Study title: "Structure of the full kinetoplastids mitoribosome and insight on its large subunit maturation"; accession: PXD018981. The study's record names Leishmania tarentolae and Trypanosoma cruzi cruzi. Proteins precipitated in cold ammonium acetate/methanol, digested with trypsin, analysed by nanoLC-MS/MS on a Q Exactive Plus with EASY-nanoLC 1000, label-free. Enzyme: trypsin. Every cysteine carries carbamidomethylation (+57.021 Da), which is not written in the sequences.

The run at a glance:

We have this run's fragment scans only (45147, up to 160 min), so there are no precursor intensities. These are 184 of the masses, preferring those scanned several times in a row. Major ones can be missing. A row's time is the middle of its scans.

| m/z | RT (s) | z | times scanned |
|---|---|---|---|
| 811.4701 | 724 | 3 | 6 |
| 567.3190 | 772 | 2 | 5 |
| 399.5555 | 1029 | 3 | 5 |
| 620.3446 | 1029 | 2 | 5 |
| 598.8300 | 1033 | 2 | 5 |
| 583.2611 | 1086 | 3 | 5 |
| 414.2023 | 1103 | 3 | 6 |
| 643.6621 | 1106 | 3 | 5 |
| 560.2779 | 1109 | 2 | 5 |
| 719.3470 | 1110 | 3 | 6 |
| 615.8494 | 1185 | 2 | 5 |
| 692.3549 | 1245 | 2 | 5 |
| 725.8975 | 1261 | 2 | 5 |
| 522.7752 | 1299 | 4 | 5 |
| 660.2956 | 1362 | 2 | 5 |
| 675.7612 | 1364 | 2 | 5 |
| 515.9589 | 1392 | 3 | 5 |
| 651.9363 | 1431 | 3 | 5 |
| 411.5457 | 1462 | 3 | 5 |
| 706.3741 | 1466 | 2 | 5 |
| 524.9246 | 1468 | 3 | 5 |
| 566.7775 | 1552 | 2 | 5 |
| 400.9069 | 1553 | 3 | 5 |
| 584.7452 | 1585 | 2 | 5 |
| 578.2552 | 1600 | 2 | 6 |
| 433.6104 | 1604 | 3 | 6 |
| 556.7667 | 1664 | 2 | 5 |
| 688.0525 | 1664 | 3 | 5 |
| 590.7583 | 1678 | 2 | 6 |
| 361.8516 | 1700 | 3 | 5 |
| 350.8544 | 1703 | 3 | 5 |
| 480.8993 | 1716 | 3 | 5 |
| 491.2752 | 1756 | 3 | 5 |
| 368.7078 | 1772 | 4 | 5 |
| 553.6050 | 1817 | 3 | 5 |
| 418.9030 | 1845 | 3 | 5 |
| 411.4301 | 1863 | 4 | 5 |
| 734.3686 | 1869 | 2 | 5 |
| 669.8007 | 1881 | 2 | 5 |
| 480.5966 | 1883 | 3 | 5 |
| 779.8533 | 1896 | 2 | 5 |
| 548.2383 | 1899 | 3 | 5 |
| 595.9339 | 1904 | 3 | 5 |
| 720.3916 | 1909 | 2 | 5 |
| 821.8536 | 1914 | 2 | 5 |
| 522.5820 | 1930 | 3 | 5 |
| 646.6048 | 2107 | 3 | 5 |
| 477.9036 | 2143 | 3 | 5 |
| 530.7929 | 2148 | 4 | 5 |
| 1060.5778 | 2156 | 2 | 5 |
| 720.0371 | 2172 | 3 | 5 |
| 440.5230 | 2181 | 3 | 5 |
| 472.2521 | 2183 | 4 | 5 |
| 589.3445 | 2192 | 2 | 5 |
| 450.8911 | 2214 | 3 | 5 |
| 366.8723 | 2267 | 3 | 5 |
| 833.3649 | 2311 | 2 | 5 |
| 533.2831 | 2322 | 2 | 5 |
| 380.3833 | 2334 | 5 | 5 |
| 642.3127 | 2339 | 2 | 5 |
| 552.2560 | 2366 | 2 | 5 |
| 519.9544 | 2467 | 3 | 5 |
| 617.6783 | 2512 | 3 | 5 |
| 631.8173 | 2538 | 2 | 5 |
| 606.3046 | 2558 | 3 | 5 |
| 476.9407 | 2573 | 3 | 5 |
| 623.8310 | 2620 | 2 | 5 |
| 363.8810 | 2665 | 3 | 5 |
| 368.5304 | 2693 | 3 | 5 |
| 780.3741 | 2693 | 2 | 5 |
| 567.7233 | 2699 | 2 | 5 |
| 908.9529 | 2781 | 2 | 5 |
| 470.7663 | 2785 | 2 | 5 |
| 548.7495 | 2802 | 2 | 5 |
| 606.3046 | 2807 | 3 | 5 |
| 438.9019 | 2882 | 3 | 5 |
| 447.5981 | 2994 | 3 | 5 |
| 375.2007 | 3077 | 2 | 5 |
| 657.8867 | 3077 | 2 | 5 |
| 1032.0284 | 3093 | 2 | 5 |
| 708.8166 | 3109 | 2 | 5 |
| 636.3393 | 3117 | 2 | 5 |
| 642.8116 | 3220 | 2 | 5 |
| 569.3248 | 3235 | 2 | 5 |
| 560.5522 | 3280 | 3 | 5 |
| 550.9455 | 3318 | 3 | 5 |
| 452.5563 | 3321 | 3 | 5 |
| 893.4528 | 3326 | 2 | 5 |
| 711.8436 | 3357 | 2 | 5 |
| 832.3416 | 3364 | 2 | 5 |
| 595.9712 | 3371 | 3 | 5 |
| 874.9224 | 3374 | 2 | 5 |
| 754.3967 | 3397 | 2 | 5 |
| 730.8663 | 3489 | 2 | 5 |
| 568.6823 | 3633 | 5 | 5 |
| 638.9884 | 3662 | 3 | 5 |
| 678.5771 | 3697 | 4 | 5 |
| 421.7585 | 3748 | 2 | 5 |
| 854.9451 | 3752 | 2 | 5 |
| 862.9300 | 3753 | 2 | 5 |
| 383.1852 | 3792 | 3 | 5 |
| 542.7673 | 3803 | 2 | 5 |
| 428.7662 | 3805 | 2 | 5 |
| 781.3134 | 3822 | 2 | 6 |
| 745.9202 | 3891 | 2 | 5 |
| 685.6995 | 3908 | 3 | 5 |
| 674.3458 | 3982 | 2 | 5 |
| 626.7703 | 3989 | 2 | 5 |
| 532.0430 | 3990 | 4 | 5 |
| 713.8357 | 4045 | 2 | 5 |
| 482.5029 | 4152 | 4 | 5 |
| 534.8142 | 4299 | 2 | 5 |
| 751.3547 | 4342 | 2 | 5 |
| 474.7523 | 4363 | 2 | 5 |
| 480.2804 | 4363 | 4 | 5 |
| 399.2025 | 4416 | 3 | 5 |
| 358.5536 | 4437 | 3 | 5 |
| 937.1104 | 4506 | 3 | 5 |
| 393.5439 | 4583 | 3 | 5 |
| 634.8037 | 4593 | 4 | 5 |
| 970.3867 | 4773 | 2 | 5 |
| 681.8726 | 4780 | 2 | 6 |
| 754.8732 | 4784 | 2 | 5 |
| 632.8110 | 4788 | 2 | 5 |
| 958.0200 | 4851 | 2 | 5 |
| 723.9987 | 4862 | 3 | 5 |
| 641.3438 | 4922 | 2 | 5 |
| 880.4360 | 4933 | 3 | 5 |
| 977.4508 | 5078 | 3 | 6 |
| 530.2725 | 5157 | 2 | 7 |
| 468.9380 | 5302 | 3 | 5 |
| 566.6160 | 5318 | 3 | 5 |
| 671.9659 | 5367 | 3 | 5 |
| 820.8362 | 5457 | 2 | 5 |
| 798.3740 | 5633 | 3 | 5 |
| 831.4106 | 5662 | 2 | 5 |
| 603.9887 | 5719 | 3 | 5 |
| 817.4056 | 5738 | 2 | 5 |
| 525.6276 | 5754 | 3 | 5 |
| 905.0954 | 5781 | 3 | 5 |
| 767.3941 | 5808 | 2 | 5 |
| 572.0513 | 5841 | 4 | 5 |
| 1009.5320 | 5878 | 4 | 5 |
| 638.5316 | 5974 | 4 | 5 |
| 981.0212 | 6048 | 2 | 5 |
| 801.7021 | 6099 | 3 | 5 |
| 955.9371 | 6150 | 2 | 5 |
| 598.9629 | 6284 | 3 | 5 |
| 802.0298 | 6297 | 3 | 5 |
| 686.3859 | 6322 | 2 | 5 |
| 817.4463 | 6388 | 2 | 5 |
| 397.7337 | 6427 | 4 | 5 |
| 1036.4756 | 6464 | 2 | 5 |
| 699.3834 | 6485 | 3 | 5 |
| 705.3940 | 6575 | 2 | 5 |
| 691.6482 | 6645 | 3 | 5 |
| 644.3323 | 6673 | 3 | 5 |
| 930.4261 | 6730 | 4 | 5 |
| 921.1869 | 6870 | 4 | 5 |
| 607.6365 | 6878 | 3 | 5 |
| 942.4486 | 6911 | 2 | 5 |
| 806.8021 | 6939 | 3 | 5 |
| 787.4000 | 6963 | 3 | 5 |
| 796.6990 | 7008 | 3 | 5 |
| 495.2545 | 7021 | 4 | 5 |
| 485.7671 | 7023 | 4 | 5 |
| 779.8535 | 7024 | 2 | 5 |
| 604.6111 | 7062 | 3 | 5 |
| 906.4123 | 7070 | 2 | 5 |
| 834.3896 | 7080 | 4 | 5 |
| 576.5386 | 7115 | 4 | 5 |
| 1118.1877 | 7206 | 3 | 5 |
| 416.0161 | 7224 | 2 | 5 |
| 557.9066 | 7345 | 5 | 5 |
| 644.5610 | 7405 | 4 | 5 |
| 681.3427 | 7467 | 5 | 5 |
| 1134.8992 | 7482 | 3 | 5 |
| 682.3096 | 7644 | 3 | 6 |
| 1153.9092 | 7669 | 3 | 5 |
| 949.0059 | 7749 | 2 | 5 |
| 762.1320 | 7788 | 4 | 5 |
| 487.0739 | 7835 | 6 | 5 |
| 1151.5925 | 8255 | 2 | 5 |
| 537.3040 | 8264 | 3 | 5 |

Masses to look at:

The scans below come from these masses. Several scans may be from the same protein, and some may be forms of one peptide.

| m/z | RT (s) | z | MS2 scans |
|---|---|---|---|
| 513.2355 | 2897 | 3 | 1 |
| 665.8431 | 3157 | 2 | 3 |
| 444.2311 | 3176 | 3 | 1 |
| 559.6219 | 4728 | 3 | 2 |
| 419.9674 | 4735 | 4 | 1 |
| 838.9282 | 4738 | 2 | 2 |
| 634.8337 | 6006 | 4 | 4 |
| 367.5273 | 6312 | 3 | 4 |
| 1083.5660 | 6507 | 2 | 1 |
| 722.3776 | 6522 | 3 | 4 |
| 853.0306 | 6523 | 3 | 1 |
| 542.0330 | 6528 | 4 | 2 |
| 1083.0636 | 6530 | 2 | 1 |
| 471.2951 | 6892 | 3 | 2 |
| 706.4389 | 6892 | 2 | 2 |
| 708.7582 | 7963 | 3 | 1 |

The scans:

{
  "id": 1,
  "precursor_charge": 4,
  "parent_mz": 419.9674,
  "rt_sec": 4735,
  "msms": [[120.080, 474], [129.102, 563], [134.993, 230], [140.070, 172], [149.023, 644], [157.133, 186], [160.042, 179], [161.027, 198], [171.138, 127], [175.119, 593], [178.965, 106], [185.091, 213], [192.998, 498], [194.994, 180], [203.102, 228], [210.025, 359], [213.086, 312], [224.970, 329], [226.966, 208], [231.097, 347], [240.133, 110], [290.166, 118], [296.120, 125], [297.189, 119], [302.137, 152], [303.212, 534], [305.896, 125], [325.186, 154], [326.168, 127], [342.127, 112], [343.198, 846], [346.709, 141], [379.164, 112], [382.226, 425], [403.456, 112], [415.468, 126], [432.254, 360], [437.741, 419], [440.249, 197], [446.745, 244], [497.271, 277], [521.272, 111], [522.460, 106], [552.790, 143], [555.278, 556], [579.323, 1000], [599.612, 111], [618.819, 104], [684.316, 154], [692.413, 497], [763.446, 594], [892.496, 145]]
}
Fragment assignments: y_1+ +R at 175.119 | y_2+ +K at 303.212 | y_3+ +E at 432.254 | y_4+ +F at 579.323 | y_4++ at 290.166 | y_5+ +L at 692.413 | y_5++ at 346.709 | y_6+ +A at 763.446 | y_6++ at 382.226 | y_7+ +E at 892.496 | y_7++ at 446.745 | y_8++ +T at 497.271 | b_3+ +KVD at 343.198 | b_4+ +P at 440.249 | b_5+ +D at 555.278 | b_6+ +E at 684.316 | y_7-H2O++ at 437.741 | y_9-H2O++ at 552.790 | b_3-H2O+ at 325.186 | b_3-NH3+ at 326.168 | prec-H2O++++ at 415.468 | int DP-CO at 185.091 | int ET-CO at 203.102 | int DP at 213.086 | int ET at 231.097 | int TEA at 302.137 | int PDE at 342.127 | imm F at 120.080
Peptide: KVDPDETEALFEKR
How sure: firm
Not ruled out: none found
Protein: Uncharacterized protein (ECC02_005548, A0A7J6Y516, Trypanosoma cruzi)

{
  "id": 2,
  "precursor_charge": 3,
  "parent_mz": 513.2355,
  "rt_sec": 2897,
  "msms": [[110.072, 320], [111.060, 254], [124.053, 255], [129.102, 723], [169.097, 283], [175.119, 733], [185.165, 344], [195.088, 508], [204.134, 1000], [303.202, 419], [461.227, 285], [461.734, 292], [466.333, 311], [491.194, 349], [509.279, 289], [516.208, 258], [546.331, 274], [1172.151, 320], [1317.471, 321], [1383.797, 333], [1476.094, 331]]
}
Fragment assignments: no assignments
Peptide: none found

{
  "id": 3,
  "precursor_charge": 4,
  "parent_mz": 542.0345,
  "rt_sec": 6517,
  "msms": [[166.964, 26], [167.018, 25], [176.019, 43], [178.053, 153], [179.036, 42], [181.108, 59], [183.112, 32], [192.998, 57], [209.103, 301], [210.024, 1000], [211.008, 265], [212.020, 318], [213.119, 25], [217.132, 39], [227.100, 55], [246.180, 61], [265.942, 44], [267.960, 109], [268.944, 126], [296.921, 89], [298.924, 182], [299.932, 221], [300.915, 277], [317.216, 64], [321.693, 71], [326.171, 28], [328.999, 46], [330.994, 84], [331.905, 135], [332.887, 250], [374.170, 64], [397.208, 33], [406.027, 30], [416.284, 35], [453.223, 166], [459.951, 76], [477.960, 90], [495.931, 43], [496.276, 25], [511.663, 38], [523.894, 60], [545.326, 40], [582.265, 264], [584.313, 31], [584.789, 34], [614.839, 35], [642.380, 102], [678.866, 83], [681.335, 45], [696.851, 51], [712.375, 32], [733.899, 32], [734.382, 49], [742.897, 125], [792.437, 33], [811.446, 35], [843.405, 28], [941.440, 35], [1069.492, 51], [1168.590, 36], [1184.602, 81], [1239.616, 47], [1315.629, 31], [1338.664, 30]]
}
Fragment assignments: y_2+ +VK at 246.180 | y_3+ +A at 317.216 | y_4+ +V at 416.284 | y_5+ +E at 545.326 | y_6+ +P at 642.380 | y_6++ at 321.693 | y_11++ at 614.839 | y_12++ +Q at 678.866 | y_13++ +Q at 742.897 | y_14++ +V at 792.437 | b_2+ +HA at 209.103 | b_4+ +PF at 453.223 | b_5+ +E at 582.265 | b_6+ +V at 681.335 | b_12++ at 696.851 | y_13-H2O++ at 733.899 | y_13-NH3++ at 734.382 | a_2+ at 181.108 | int PEV at 326.171 | int PFE at 374.170 | int PEVA at 397.208 | int PEVAV at 496.276
Peptide: HAPFEVQQLRADMPEVAVK
How sure: firm
Not ruled out: none found
Protein: Uncharacterized protein (ECC02_005548, A0A7J6Y516, Trypanosoma cruzi)

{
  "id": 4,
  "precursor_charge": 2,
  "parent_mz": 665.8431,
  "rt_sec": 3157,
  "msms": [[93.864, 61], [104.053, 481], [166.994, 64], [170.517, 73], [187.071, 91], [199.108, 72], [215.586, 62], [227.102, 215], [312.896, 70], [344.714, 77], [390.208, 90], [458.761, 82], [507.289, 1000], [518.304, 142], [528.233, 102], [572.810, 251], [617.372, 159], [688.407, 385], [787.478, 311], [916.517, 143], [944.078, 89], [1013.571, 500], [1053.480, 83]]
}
Fragment assignments: y_3+ +NTR at 390.208 | y_4+ +K at 518.304 | y_5+ +V at 617.372 | y_6+ +A at 688.407 | y_7+ +V at 787.478 | y_8+ +E at 916.517 | y_8++ at 458.761 | y_9+ +P at 1013.571 | y_9++ at 507.289 | y_10++ +M at 572.810 | b_2+ +AD at 187.071 | int PE-CO at 199.108 | int PE at 227.102 | imm M at 104.053
Peptide: ADMPEVAVKNTR
How sure: firm
Not ruled out: none found
Protein: Uncharacterized protein (ECC02_005548, A0A7J6Y516, Trypanosoma cruzi)

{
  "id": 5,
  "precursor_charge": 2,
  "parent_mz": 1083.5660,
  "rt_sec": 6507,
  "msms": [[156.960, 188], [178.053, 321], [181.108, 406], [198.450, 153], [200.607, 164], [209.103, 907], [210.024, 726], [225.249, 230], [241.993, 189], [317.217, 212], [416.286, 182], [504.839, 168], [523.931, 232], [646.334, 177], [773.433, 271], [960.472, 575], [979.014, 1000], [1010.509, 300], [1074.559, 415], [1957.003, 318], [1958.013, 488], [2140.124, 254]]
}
Fragment assignments: y_3+ +AVK at 317.217 | y_4+ +V at 416.286 | y_17+ at 1957.003 | y_17++ at 979.014 | b_2+ +HA at 209.103 | b_17++ at 960.472 | a_2+ at 181.108 | prec-NH3++ at 1074.559 | y_17+ iso1 at 1958.013
Peptide: HAPFEVQQLRADMPEVAVK as its M+1 isotope
How sure: good
Not ruled out: none found
Protein: Uncharacterized protein (ECC02_005548, A0A7J6Y516, Trypanosoma cruzi)

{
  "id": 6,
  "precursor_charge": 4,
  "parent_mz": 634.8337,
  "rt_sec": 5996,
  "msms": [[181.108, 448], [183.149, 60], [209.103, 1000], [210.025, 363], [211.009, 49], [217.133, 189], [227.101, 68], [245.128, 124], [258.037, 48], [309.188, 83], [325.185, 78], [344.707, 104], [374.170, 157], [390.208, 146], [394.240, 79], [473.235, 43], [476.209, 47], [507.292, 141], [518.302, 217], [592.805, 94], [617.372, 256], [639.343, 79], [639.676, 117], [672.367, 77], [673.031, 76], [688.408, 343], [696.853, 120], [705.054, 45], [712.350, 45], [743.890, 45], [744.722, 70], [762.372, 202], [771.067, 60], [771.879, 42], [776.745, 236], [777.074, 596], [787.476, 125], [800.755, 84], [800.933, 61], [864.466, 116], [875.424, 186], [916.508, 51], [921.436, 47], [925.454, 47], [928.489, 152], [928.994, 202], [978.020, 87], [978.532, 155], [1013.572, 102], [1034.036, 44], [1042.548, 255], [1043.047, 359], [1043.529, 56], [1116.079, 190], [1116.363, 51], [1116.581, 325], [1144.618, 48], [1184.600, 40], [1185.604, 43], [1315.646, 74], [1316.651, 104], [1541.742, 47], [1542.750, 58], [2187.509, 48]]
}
Against scan 3, this peptide measures about 371.20 Da heavier. Recurring here: that scan's b_2+ and b_12++. Moved by the same mass: that scan's y_2+ to 617.372 (y_5+ here), y_3+ to 688.408 (y_6+ here), y_4+ to 787.476 (y_7+ here), y_5+ to 916.508 (y_8+ here), y_6+ to 1013.572 (y_9+ here).
Fragment assignments: y_3+ +NTR at 390.208 | y_4+ +K at 518.302 | y_5+ +V at 617.372 | y_5++ at 309.188 | y_6+ +A at 688.408 | y_6++ at 344.707 | y_7+ +V at 787.476 | y_7++ at 394.240 | y_8+ +E at 916.508 | y_9+ +P at 1013.572 | y_9++ at 507.292 | y_10+ +M at 1144.618 | y_13++ +RAD at 743.890 | y_15++ +QL at 864.466 | y_16++ +Q at 928.489 | y_17++ +V at 978.020 | y_18++ +E at 1042.548 | y_19++ +F at 1116.079 | y_20+++ +P at 776.745 | b_2+ +HA at 209.103 | b_11++ at 639.343 | b_12++ +D at 696.853 | b_13++ +M at 762.372 | b_15++ +PE at 875.424 | y_18-NH3++ at 1034.036 | a_2+ at 181.108 | int PF-CO at 217.133 | int PE at 227.101 | int PF at 245.128 | int PFE at 374.170 | int PFEV at 473.235 | y_20+++ iso1 at 777.074 | y_16++ iso1 at 928.994 | y_18++ iso1 at 1043.047 | y_19++ iso1 at 1116.581
Peptide: HAPFEVQQLRADMPEVAVKNTR
How sure: firm
Not ruled out: none found
Protein: Uncharacterized protein (ECC02_005548, A0A7J6Y516, Trypanosoma cruzi)

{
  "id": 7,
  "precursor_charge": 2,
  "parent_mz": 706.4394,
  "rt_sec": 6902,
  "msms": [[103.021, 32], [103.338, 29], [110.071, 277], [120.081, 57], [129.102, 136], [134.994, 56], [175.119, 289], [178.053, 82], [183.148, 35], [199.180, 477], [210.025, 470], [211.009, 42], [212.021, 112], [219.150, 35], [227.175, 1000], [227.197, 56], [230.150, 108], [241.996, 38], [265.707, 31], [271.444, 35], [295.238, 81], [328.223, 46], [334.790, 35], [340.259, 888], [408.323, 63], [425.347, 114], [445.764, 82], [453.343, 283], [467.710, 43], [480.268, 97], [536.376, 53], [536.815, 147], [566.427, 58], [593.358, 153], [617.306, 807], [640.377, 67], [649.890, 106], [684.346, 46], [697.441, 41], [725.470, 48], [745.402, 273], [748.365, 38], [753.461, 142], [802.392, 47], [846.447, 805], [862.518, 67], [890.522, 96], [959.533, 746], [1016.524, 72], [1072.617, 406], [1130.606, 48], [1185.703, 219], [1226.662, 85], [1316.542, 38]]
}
Fragment assignments: y_1+ +R at 175.119 | y_5+ at 617.306 | y_6+ +K at 745.402 | y_7+ +T at 846.447 | y_8+ +L at 959.533 | y_8++ at 480.268 | y_9+ +L at 1072.617 | y_9++ at 536.815 | y_10+ +L at 1185.703 | y_10++ at 593.358 | y_11++ +L at 649.890 | b_2+ +LL at 227.175 | b_3+ +L at 340.259 | b_4+ +L at 453.343 | b_5+ +L at 566.427 | a_2+ at 199.180 | a_4+ at 425.347 | int TK at 230.150 | int LLT at 328.223
Peptide: LLLLLTKPVMDR
How sure: firm
Not ruled out: none found
Protein: Uncharacterized protein (ECC02_005548, A0A7J6Y516, Trypanosoma cruzi)

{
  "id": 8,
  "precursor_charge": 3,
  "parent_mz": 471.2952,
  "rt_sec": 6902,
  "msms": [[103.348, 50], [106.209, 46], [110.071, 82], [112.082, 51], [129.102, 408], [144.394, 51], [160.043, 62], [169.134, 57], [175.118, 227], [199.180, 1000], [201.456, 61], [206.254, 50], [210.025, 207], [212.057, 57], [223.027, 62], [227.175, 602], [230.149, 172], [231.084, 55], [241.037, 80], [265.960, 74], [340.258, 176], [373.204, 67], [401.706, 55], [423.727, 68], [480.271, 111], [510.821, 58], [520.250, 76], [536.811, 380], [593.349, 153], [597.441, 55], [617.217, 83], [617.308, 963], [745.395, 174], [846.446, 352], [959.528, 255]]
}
The same neutral mass as scan 7, at another charge and at about the same time. Recurring here: scan 7's y_1+, y_5+, y_6+, y_7+, y_8+, y_8++, y_9++ and y_10++.
Fragment assignments: y_1+ +R at 175.118 | y_4+ +VMD at 520.250 | y_5+ +P at 617.308 | y_6+ +K at 745.395 | y_6++ at 373.204 | y_7+ +T at 846.446 | y_7++ at 423.727 | y_8+ +L at 959.528 | y_8++ at 480.271 | y_9++ +L at 536.811 | y_10++ +L at 593.349 | b_2+ +LL at 227.175 | b_3+ +L at 340.258 | a_2+ at 199.180 | int TK at 230.149
Peptide: LLLLLTKPVMDR
How sure: firm
Not ruled out: none found
Protein: Uncharacterized protein (ECC02_005548, A0A7J6Y516, Trypanosoma cruzi)

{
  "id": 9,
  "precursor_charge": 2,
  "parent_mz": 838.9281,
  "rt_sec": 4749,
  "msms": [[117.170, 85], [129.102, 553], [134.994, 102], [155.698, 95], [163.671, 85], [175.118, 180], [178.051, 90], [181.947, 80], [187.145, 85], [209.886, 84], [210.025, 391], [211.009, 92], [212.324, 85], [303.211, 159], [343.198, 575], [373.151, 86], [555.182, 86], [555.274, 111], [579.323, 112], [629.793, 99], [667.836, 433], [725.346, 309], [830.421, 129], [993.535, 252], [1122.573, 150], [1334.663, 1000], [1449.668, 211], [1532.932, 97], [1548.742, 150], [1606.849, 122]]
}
The same neutral mass as scan 1, in a different charge state and at about the same time. Recurring here: scan 1's b_3+, b_5+, y_1+, y_2+ and y_4+.
Fragment assignments: y_1+ +R at 175.118 | y_2+ +K at 303.211 | y_4+ +FE at 579.323 | y_8+ at 993.535 | y_9+ +E at 1122.573 | y_11+ +PD at 1334.663 | y_11++ at 667.836 | y_12+ +D at 1449.668 | y_12++ at 725.346 | y_13+ +V at 1548.742 | b_3+ +KVD at 343.198 | b_5+ +PD at 555.274 | prec-NH3++ at 830.421
Peptide: KVDPDETEALFEKR
How sure: firm
Not ruled out: none found
Protein: Uncharacterized protein (ECC02_005548, A0A7J6Y516, Trypanosoma cruzi)

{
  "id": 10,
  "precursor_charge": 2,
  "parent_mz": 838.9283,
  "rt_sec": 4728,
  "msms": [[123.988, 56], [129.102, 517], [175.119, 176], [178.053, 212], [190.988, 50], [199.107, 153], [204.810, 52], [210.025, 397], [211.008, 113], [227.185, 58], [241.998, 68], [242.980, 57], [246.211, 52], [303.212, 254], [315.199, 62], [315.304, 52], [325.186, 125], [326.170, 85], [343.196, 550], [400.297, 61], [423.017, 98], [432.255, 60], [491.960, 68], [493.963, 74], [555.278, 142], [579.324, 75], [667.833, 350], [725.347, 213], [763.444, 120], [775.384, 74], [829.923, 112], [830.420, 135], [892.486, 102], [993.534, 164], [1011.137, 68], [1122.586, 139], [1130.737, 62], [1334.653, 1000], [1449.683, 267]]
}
The same precursor as scan 9 and at about the same time. The peaks in common include scan 9's y_2+, y_4+, y_8+, y_9+, y_11+, y_11++, y_12+ and y_12++.
Fragment assignments: y_1+ +R at 175.119 | y_2+ +K at 303.212 | y_3+ +E at 432.255 | y_4+ +F at 579.324 | y_6+ +AL at 763.444 | y_7+ +E at 892.486 | y_8+ +T at 993.534 | y_9+ +E at 1122.586 | y_11+ +PD at 1334.653 | y_11++ at 667.833 | y_12+ +D at 1449.683 | y_12++ at 725.347 | b_3+ +KVD at 343.196 | b_5+ +PD at 555.278 | b_3-H2O+ at 325.186 | b_3-NH3+ at 326.170 | a_3+ at 315.199 | prec-H2O++ at 829.923 | prec-NH3++ at 830.420
Peptide: KVDPDETEALFEKR
How sure: firm
Not ruled out: none found
Protein: Uncharacterized protein (ECC02_005548, A0A7J6Y516, Trypanosoma cruzi)

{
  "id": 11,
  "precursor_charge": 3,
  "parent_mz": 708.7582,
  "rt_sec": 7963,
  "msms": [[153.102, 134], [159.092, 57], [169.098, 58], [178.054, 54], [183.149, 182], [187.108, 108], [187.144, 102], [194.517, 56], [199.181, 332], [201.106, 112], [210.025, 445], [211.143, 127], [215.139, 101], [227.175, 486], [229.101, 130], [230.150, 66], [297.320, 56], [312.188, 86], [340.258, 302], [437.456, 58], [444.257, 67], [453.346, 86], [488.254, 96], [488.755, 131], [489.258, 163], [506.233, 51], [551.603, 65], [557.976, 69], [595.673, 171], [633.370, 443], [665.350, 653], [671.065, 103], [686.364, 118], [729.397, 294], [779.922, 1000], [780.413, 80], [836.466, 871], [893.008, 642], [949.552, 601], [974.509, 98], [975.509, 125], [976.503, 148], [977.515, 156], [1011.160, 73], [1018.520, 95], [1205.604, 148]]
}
Compared with scan 7, the neutral mass is about 712.39 Da heavier. Recurring here: scan 7's b_2+, b_3+ and b_4+. Shifted by that mass, divided by the ion's charge: that scan's y_8++ to 836.466 (y_15++ here), y_9++ to 893.008 (y_16++ here), y_10++ to 949.552 (y_17++ here).
Fragment assignments: y_8++ at 444.257 | y_12++ at 665.350 | y_13++ +K at 729.397 | y_14++ +T at 779.922 | y_15++ +L at 836.466 | y_16++ +L at 893.008 | y_16+++ at 595.673 | y_17++ +L at 949.552 | y_17+++ at 633.370 | y_18+++ +L at 671.065 | b_2+ +LL at 227.175 | b_3+ +L at 340.258 | b_4+ +L at 453.346 | a_2+ at 199.181 | int LT-CO at 187.144 | int LT at 215.139 | int TK at 230.150
Peptide: LLLLLTKPVMDRIVESAGR
How sure: good
Not ruled out: none found
Protein: Uncharacterized protein (ECC02_005548, A0A7J6Y516, Trypanosoma cruzi)

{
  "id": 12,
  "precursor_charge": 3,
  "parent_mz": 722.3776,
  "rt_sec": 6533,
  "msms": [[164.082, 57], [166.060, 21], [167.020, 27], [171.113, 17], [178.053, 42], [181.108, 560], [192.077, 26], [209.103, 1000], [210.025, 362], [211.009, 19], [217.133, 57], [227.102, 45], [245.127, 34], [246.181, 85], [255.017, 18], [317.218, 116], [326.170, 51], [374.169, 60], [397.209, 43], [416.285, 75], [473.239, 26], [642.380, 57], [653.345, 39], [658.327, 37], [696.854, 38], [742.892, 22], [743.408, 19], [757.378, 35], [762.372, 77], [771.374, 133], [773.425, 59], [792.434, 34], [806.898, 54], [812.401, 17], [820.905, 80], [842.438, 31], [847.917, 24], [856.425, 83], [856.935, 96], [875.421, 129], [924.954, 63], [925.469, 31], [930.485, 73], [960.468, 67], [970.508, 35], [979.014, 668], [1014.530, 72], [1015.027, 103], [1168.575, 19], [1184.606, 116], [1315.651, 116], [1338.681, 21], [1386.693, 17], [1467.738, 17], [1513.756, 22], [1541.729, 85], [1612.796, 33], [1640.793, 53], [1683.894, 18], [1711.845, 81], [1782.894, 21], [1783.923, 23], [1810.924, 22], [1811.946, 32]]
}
Same neutral mass as scan 3, at another charge and at about the same time. The peaks in common include that scan's b_2+, b_12++, y_2+, y_3+, y_4+, y_6+, y_13++ and y_14++.
Fragment assignments: y_2+ +VK at 246.181 | y_3+ +A at 317.218 | y_4+ +V at 416.285 | y_6+ +PE at 642.380 | y_7+ +M at 773.425 | y_13++ at 742.892 | y_14++ +V at 792.434 | y_16++ +FE at 930.485 | y_17++ +P at 979.014 | y_18++ +A at 1014.530 | b_2+ +HA at 209.103 | b_12++ at 696.854 | b_13++ +M at 762.372 | b_15++ +PE at 875.421 | b_16++ +V at 924.954 | b_17++ +A at 960.468 | a_2+ at 181.108 | int VA at 171.113 | int PF-CO at 217.133 | int PE at 227.102 | int PF at 245.127 | int PEV at 326.170 | int PFE at 374.169 | int PEVA at 397.209 | int PFEV at 473.239 | y_18++ iso1 at 1015.027
Peptide: HAPFEVQQLRADMPEVAVK
How sure: firm
Not ruled out: none found
Protein: Uncharacterized protein (ECC02_005548, A0A7J6Y516, Trypanosoma cruzi)

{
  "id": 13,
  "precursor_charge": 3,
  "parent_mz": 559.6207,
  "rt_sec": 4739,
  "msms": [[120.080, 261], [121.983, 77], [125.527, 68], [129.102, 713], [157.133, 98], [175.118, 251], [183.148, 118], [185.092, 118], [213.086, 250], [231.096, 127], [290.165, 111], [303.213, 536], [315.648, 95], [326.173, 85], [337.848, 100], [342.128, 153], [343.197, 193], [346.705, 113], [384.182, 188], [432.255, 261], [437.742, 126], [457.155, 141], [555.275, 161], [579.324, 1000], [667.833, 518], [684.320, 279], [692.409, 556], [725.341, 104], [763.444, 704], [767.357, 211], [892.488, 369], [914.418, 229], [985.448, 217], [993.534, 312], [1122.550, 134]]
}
The same neutral mass as scan 1, at another charge and at about the same time. Recurring here: that scan's y_2+, y_3+, y_4+, y_4++, y_5+, y_5++, y_6+ and y_7+.
Fragment assignments: y_1+ +R at 175.118 | y_2+ +K at 303.213 | y_3+ +E at 432.255 | y_4+ +F at 579.324 | y_4++ at 290.165 | y_5+ +L at 692.409 | y_5++ at 346.705 | y_6+ +A at 763.444 | y_7+ +E at 892.488 | y_8+ +T at 993.534 | y_11++ +PDE at 667.833 | y_12++ +D at 725.341 | b_3+ +KVD at 343.197 | b_5+ +PD at 555.275 | b_6+ +E at 684.320 | b_8+ +TE at 914.418 | b_9+ +A at 985.448 | y_7-H2O++ at 437.742 | b_3-NH3+ at 326.173 | b_7-H2O+ at 767.357 | b_7-H2O++ at 384.182 | int DP-CO at 185.092 | int DP at 213.086 | int ET at 231.096 | int PDE at 342.128 | int DPDE at 457.155 | imm F at 120.080
Peptide: KVDPDETEALFEKR
How sure: firm
Not ruled out: none found
Protein: Uncharacterized protein (ECC02_005548, A0A7J6Y516, Trypanosoma cruzi)

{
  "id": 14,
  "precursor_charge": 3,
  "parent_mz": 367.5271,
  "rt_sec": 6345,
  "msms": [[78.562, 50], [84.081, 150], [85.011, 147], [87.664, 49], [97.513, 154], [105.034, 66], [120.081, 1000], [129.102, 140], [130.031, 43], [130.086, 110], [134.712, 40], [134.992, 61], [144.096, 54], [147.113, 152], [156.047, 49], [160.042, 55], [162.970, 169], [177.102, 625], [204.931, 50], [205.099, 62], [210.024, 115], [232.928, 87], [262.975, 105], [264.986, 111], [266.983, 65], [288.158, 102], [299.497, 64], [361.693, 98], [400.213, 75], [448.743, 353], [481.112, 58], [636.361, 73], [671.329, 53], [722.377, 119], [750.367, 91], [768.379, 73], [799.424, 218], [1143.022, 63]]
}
Fragment assignments: y_1+ +K at 147.113 | y_4+ +RWF at 636.361 | y_5+ +Y at 799.424 | y_5++ at 400.213 | y_6++ +P at 448.743 | y_6+++ at 299.497 | b_2+ +GF at 205.099 | y_1-H2O+ at 129.102 | y_1-NH3+ at 130.086 | a_2+ at 177.102 | int PYRWF at 750.367 | imm K-NH3 at 84.081 | imm F at 120.081
Peptide: GFPYRWFK
How sure: fair
Not ruled out: none found
Protein: Uncharacterized protein (ECC02_005548, A0A7J6Y516, Trypanosoma cruzi), if the peptide is right

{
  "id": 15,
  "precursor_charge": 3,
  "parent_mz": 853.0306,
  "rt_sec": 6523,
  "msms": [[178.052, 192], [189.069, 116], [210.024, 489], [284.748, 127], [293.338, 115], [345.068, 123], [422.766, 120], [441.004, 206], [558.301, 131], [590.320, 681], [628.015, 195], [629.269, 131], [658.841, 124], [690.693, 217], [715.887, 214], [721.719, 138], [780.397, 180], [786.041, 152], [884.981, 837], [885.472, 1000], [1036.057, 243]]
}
Fragment assignments: no assignments
Peptide: none found

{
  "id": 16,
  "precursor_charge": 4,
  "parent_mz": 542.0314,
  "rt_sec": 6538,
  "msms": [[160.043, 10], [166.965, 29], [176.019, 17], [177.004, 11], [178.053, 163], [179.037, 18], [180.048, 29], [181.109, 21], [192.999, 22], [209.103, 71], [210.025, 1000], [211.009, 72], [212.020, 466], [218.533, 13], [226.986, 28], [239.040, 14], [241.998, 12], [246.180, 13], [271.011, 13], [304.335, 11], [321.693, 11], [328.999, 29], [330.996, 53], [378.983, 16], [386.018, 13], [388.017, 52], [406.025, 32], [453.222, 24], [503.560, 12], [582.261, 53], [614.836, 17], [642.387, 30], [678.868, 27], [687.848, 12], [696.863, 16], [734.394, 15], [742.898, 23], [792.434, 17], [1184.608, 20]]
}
Same precursor as scan 3 and at about the same time. Shared peaks include scan 3's b_12++, y_2+, y_6+, y_6++, y_11++, y_12++, y_13++ and y_14++.
Fragment assignments: y_2+ +VK at 246.180 | y_6+ at 642.387 | y_6++ at 321.693 | y_11++ at 614.836 | y_12++ +Q at 678.868 | y_13++ +Q at 742.898 | y_14++ +V at 792.434 | b_2+ +HA at 209.103 | b_4+ +PF at 453.222 | b_5+ +E at 582.261 | b_12++ at 696.863 | y_13-NH3++ at 734.394 | b_12-H2O++ at 687.848 | a_2+ at 181.109
Peptide: HAPFEVQQLRADMPEVAVK
How sure: good
Not ruled out: none found
Protein: Uncharacterized protein (ECC02_005548, A0A7J6Y516, Trypanosoma cruzi)

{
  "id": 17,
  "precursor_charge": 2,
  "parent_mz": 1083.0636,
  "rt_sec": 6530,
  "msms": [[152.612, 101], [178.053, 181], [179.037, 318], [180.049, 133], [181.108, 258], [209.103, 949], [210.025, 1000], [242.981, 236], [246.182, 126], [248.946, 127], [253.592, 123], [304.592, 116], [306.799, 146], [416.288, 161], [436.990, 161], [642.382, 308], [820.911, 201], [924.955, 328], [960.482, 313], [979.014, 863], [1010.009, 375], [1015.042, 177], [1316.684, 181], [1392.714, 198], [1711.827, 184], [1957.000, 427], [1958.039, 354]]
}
Same neutral mass as scan 12, at another charge and at about the same time. Recurring here: scan 12's b_2+, b_16++, b_17++, y_2+, y_4+, y_6+ and y_17++.
Fragment assignments: y_2+ +VK at 246.182 | y_4+ +VA at 416.288 | y_6+ +PE at 642.382 | y_17+ at 1957.000 | y_17++ at 979.014 | b_2+ +HA at 209.103 | b_12+ at 1392.714 | b_16++ at 924.955 | b_17++ +A at 960.482 | b_18++ +V at 1010.009 | a_2+ at 181.108
Peptide: HAPFEVQQLRADMPEVAVK
How sure: good
Not ruled out: none found
Protein: Uncharacterized protein (ECC02_005548, A0A7J6Y516, Trypanosoma cruzi)

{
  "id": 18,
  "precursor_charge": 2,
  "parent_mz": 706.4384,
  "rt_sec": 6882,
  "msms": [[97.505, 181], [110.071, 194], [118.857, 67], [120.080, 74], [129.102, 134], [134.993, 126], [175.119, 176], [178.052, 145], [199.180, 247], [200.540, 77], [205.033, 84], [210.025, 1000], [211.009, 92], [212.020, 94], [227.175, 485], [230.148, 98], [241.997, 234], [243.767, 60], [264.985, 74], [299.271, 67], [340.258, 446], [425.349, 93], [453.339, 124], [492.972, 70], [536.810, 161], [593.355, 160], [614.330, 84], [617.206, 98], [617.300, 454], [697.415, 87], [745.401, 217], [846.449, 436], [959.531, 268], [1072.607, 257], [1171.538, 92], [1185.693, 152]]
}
The same neutral mass as scan 8, at another charge and at about the same time. The peaks in common include that scan's b_3+, y_1+, y_5+, y_6+, y_7+, y_8+, y_9++ and y_10++.
Fragment assignments: y_1+ +R at 175.119 | y_5+ at 617.300 | y_6+ +K at 745.401 | y_7+ +T at 846.449 | y_8+ +L at 959.531 | y_9+ +L at 1072.607 | y_9++ at 536.810 | y_10+ +L at 1185.693 | y_10++ at 593.355 | b_2+ +LL at 227.175 | b_3+ +L at 340.258 | b_4+ +L at 453.339 | a_2+ at 199.180 | a_4+ at 425.349 | int TK at 230.148
Peptide: LLLLLTKPVMDR
How sure: firm
Not ruled out: none found
Protein: Uncharacterized protein (ECC02_005548, A0A7J6Y516, Trypanosoma cruzi)

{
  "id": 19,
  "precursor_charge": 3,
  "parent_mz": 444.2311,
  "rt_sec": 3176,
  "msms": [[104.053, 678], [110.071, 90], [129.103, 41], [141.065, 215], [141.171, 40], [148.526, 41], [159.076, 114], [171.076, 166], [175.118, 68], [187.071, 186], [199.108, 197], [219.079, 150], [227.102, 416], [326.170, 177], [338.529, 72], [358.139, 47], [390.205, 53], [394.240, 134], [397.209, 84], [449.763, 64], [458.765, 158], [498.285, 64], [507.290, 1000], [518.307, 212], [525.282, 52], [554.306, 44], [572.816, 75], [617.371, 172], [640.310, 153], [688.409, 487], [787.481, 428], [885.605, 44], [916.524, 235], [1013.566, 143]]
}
Same neutral mass as scan 4, at another charge and at about the same time. The peaks in common include scan 4's y_5+, y_6+, y_7+, y_8+, y_8++, y_9+, y_9++ and y_10++.
Fragment assignments: y_1+ +R at 175.118 | y_3+ +NT at 390.205 | y_4+ +K at 518.307 | y_5+ +V at 617.371 | y_6+ +A at 688.409 | y_7+ +V at 787.481 | y_7++ at 394.240 | y_8+ +E at 916.524 | y_8++ at 458.765 | y_9+ +P at 1013.566 | y_9++ at 507.290 | y_9+++ at 338.529 | y_10++ +M at 572.816 | b_2+ +AD at 187.071 | y_8-H2O++ at 449.763 | y_9-H2O++ at 498.285 | a_2+ at 159.076 | int PE-CO at 199.108 | int PE at 227.102 | int PEV at 326.170 | int PEVA at 397.209 | imm M at 104.053
Peptide: ADMPEVAVKNTR
How sure: firm
Not ruled out: none found
Protein: Uncharacterized protein (ECC02_005548, A0A7J6Y516, Trypanosoma cruzi)

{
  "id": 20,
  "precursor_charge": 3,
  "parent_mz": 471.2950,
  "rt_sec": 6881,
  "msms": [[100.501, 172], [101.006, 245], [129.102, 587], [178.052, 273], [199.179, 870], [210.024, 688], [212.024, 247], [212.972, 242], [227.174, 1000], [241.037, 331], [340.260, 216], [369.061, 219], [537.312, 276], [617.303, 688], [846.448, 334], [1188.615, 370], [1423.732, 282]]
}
The same precursor as scan 8 and at about the same time. Shared peaks include that scan's b_2+, b_3+, y_5+ and y_7+.
Fragment assignments: y_5+ at 617.303 | y_7+ +TK at 846.448 | b_2+ +LL at 227.174 | b_3+ +L at 340.260 | a_2+ at 199.179
Peptide: LLLLLTKPVMDR
How sure: good
Not ruled out: none found
Protein: Uncharacterized protein (ECC02_005548, A0A7J6Y516, Trypanosoma cruzi)

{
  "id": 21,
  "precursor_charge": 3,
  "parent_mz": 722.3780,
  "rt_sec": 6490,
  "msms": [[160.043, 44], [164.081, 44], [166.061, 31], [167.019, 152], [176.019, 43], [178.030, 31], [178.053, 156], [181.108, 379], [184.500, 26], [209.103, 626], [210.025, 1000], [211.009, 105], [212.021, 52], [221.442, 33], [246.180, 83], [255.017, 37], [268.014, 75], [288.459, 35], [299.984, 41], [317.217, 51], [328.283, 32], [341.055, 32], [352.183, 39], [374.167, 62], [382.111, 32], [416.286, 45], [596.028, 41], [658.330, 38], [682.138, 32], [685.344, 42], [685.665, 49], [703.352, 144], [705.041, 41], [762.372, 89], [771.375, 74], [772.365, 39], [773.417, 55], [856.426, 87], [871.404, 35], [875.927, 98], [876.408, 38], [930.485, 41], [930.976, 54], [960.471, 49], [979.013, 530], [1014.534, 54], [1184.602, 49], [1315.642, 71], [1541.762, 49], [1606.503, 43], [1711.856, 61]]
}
The same neutral mass as scan 17, at another charge. The peaks in common include that scan's b_2+, b_17++, y_2+, y_4+ and y_17++.
Fragment assignments: y_2+ +VK at 246.180 | y_3+ +A at 317.217 | y_4+ +V at 416.286 | y_7+ +MPE at 773.417 | y_16++ at 930.485 | y_17++ +P at 979.013 | y_18++ +A at 1014.534 | b_2+ +HA at 209.103 | b_13++ at 762.372 | b_17++ at 960.471 | a_2+ at 181.108 | int PFE at 374.167
Peptide: HAPFEVQQLRADMPEVAVK
How sure: good
Not ruled out: none found
Protein: Uncharacterized protein (ECC02_005548, A0A7J6Y516, Trypanosoma cruzi)

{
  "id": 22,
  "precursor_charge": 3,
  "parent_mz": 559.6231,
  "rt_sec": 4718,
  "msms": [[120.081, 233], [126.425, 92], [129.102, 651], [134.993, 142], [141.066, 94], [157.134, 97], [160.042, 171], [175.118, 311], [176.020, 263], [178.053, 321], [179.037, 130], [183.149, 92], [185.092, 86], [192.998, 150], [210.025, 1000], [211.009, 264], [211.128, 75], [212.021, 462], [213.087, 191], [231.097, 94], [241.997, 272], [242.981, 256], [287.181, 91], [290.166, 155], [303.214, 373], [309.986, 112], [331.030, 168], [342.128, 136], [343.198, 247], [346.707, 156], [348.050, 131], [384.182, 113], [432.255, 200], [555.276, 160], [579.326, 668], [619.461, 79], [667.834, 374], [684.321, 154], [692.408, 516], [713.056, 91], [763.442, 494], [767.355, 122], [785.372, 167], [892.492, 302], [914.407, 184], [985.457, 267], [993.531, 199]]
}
Same neutral mass as scan 10, in a different charge state and at about the same time. Shared peaks include that scan's y_1+, y_2+, y_3+, y_4+, y_6+, y_7+, y_8+ and y_11++.
Fragment assignments: y_1+ +R at 175.118 | y_2+ +K at 303.214 | y_3+ +E at 432.255 | y_4+ +F at 579.326 | y_4++ at 290.166 | y_5+ +L at 692.408 | y_5++ at 346.707 | y_6+ +A at 763.442 | y_7+ +E at 892.492 | y_8+ +T at 993.531 | y_11++ +PDE at 667.834 | b_3+ +KVD at 343.198 | b_5+ +PD at 555.276 | b_6+ +E at 684.321 | b_7+ +T at 785.372 | b_8+ +E at 914.407 | b_9+ +A at 985.457 | b_7-H2O+ at 767.355 | b_7-H2O++ at 384.182 | int DP-CO at 185.092 | int DP at 213.087 | int ET at 231.097 | int PDE at 342.128 | imm F at 120.081
Peptide: KVDPDETEALFEKR
How sure: firm
Not ruled out: none found
Protein: Uncharacterized protein (ECC02_005548, A0A7J6Y516, Trypanosoma cruzi)

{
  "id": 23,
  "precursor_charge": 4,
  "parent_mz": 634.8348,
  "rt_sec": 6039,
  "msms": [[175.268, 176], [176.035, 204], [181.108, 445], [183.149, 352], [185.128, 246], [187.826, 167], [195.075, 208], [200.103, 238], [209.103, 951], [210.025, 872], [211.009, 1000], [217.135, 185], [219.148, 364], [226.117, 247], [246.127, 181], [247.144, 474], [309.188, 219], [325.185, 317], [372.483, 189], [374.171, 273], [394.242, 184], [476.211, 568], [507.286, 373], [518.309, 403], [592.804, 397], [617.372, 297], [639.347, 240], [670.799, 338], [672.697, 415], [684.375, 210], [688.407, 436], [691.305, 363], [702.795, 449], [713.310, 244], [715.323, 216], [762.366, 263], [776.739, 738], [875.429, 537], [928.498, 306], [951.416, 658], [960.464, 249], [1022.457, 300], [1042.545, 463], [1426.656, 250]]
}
The same precursor as scan 6. The peaks in common include scan 6's y_5+, y_5++, y_6+, y_7++, y_9++, y_16++, y_18++ and y_20+++.
Fragment assignments: y_4+ at 518.309 | y_5+ +V at 617.372 | y_5++ at 309.188 | y_6+ +A at 688.407 | y_7++ +V at 394.242 | y_9++ +PE at 507.286 | y_16++ at 928.498 | y_18++ +EV at 1042.545 | y_20+++ +PF at 776.739 | b_2+ +HA at 209.103 | b_11++ at 639.347 | b_13++ +DM at 762.366 | b_15++ +PE at 875.429 | b_17++ +VA at 960.464 | a_2+ at 181.108 | int PFE at 374.171
Peptide: HAPFEVQQLRADMPEVAVKNTR
How sure: good
Not ruled out: none found
Protein: Uncharacterized protein (ECC02_005548, A0A7J6Y516, Trypanosoma cruzi)

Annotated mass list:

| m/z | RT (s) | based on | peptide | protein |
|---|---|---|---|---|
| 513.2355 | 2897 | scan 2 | no label | - |
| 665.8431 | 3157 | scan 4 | ADMPEVAVKNTR | Uncharacterized protein (A0A7J6Y516) |
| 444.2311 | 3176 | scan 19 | ADMPEVAVKNTR | Uncharacterized protein (A0A7J6Y516) |
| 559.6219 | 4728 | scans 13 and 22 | KVDPDETEALFEKR | Uncharacterized protein (A0A7J6Y516) |
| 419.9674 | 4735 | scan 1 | KVDPDETEALFEKR | Uncharacterized protein (A0A7J6Y516) |
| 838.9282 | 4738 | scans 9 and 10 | KVDPDETEALFEKR | Uncharacterized protein (A0A7J6Y516) |
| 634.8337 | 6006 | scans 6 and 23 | HAPFEVQQLRADMPEVAVKNTR | Uncharacterized protein (A0A7J6Y516) |
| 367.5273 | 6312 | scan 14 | GFPYRWFK (uncertain) | Uncharacterized protein (A0A7J6Y516), if the peptide is right |
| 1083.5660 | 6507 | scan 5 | HAPFEVQQLRADMPEVAVK as its M+1 isotope | Uncharacterized protein (A0A7J6Y516) |
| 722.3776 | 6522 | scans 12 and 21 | HAPFEVQQLRADMPEVAVK | Uncharacterized protein (A0A7J6Y516) |
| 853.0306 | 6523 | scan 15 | no label | - |
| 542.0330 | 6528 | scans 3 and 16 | HAPFEVQQLRADMPEVAVK | Uncharacterized protein (A0A7J6Y516) |
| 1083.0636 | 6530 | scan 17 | HAPFEVQQLRADMPEVAVK | Uncharacterized protein (A0A7J6Y516) |
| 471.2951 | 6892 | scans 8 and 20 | LLLLLTKPVMDR | Uncharacterized protein (A0A7J6Y516) |
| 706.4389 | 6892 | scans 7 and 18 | LLLLLTKPVMDR | Uncharacterized protein (A0A7J6Y516) |
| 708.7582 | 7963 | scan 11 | LLLLLTKPVMDRIVESAGR | Uncharacterized protein (A0A7J6Y516) |

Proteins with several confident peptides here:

- Scans 1, 3, 4, 5, 6, 7, 8, 9, 10, 11, 12, 13, 16, 17, 18, 19, 20, 21, 22 and 23: 6 peptides of Uncharacterized protein (ECC02_005548, A0A7J6Y516, Trypanosoma cruzi). These scans cover residues 127-140, 191-209 and 241-262 of its 318 residues. Scan 14 may belong here too.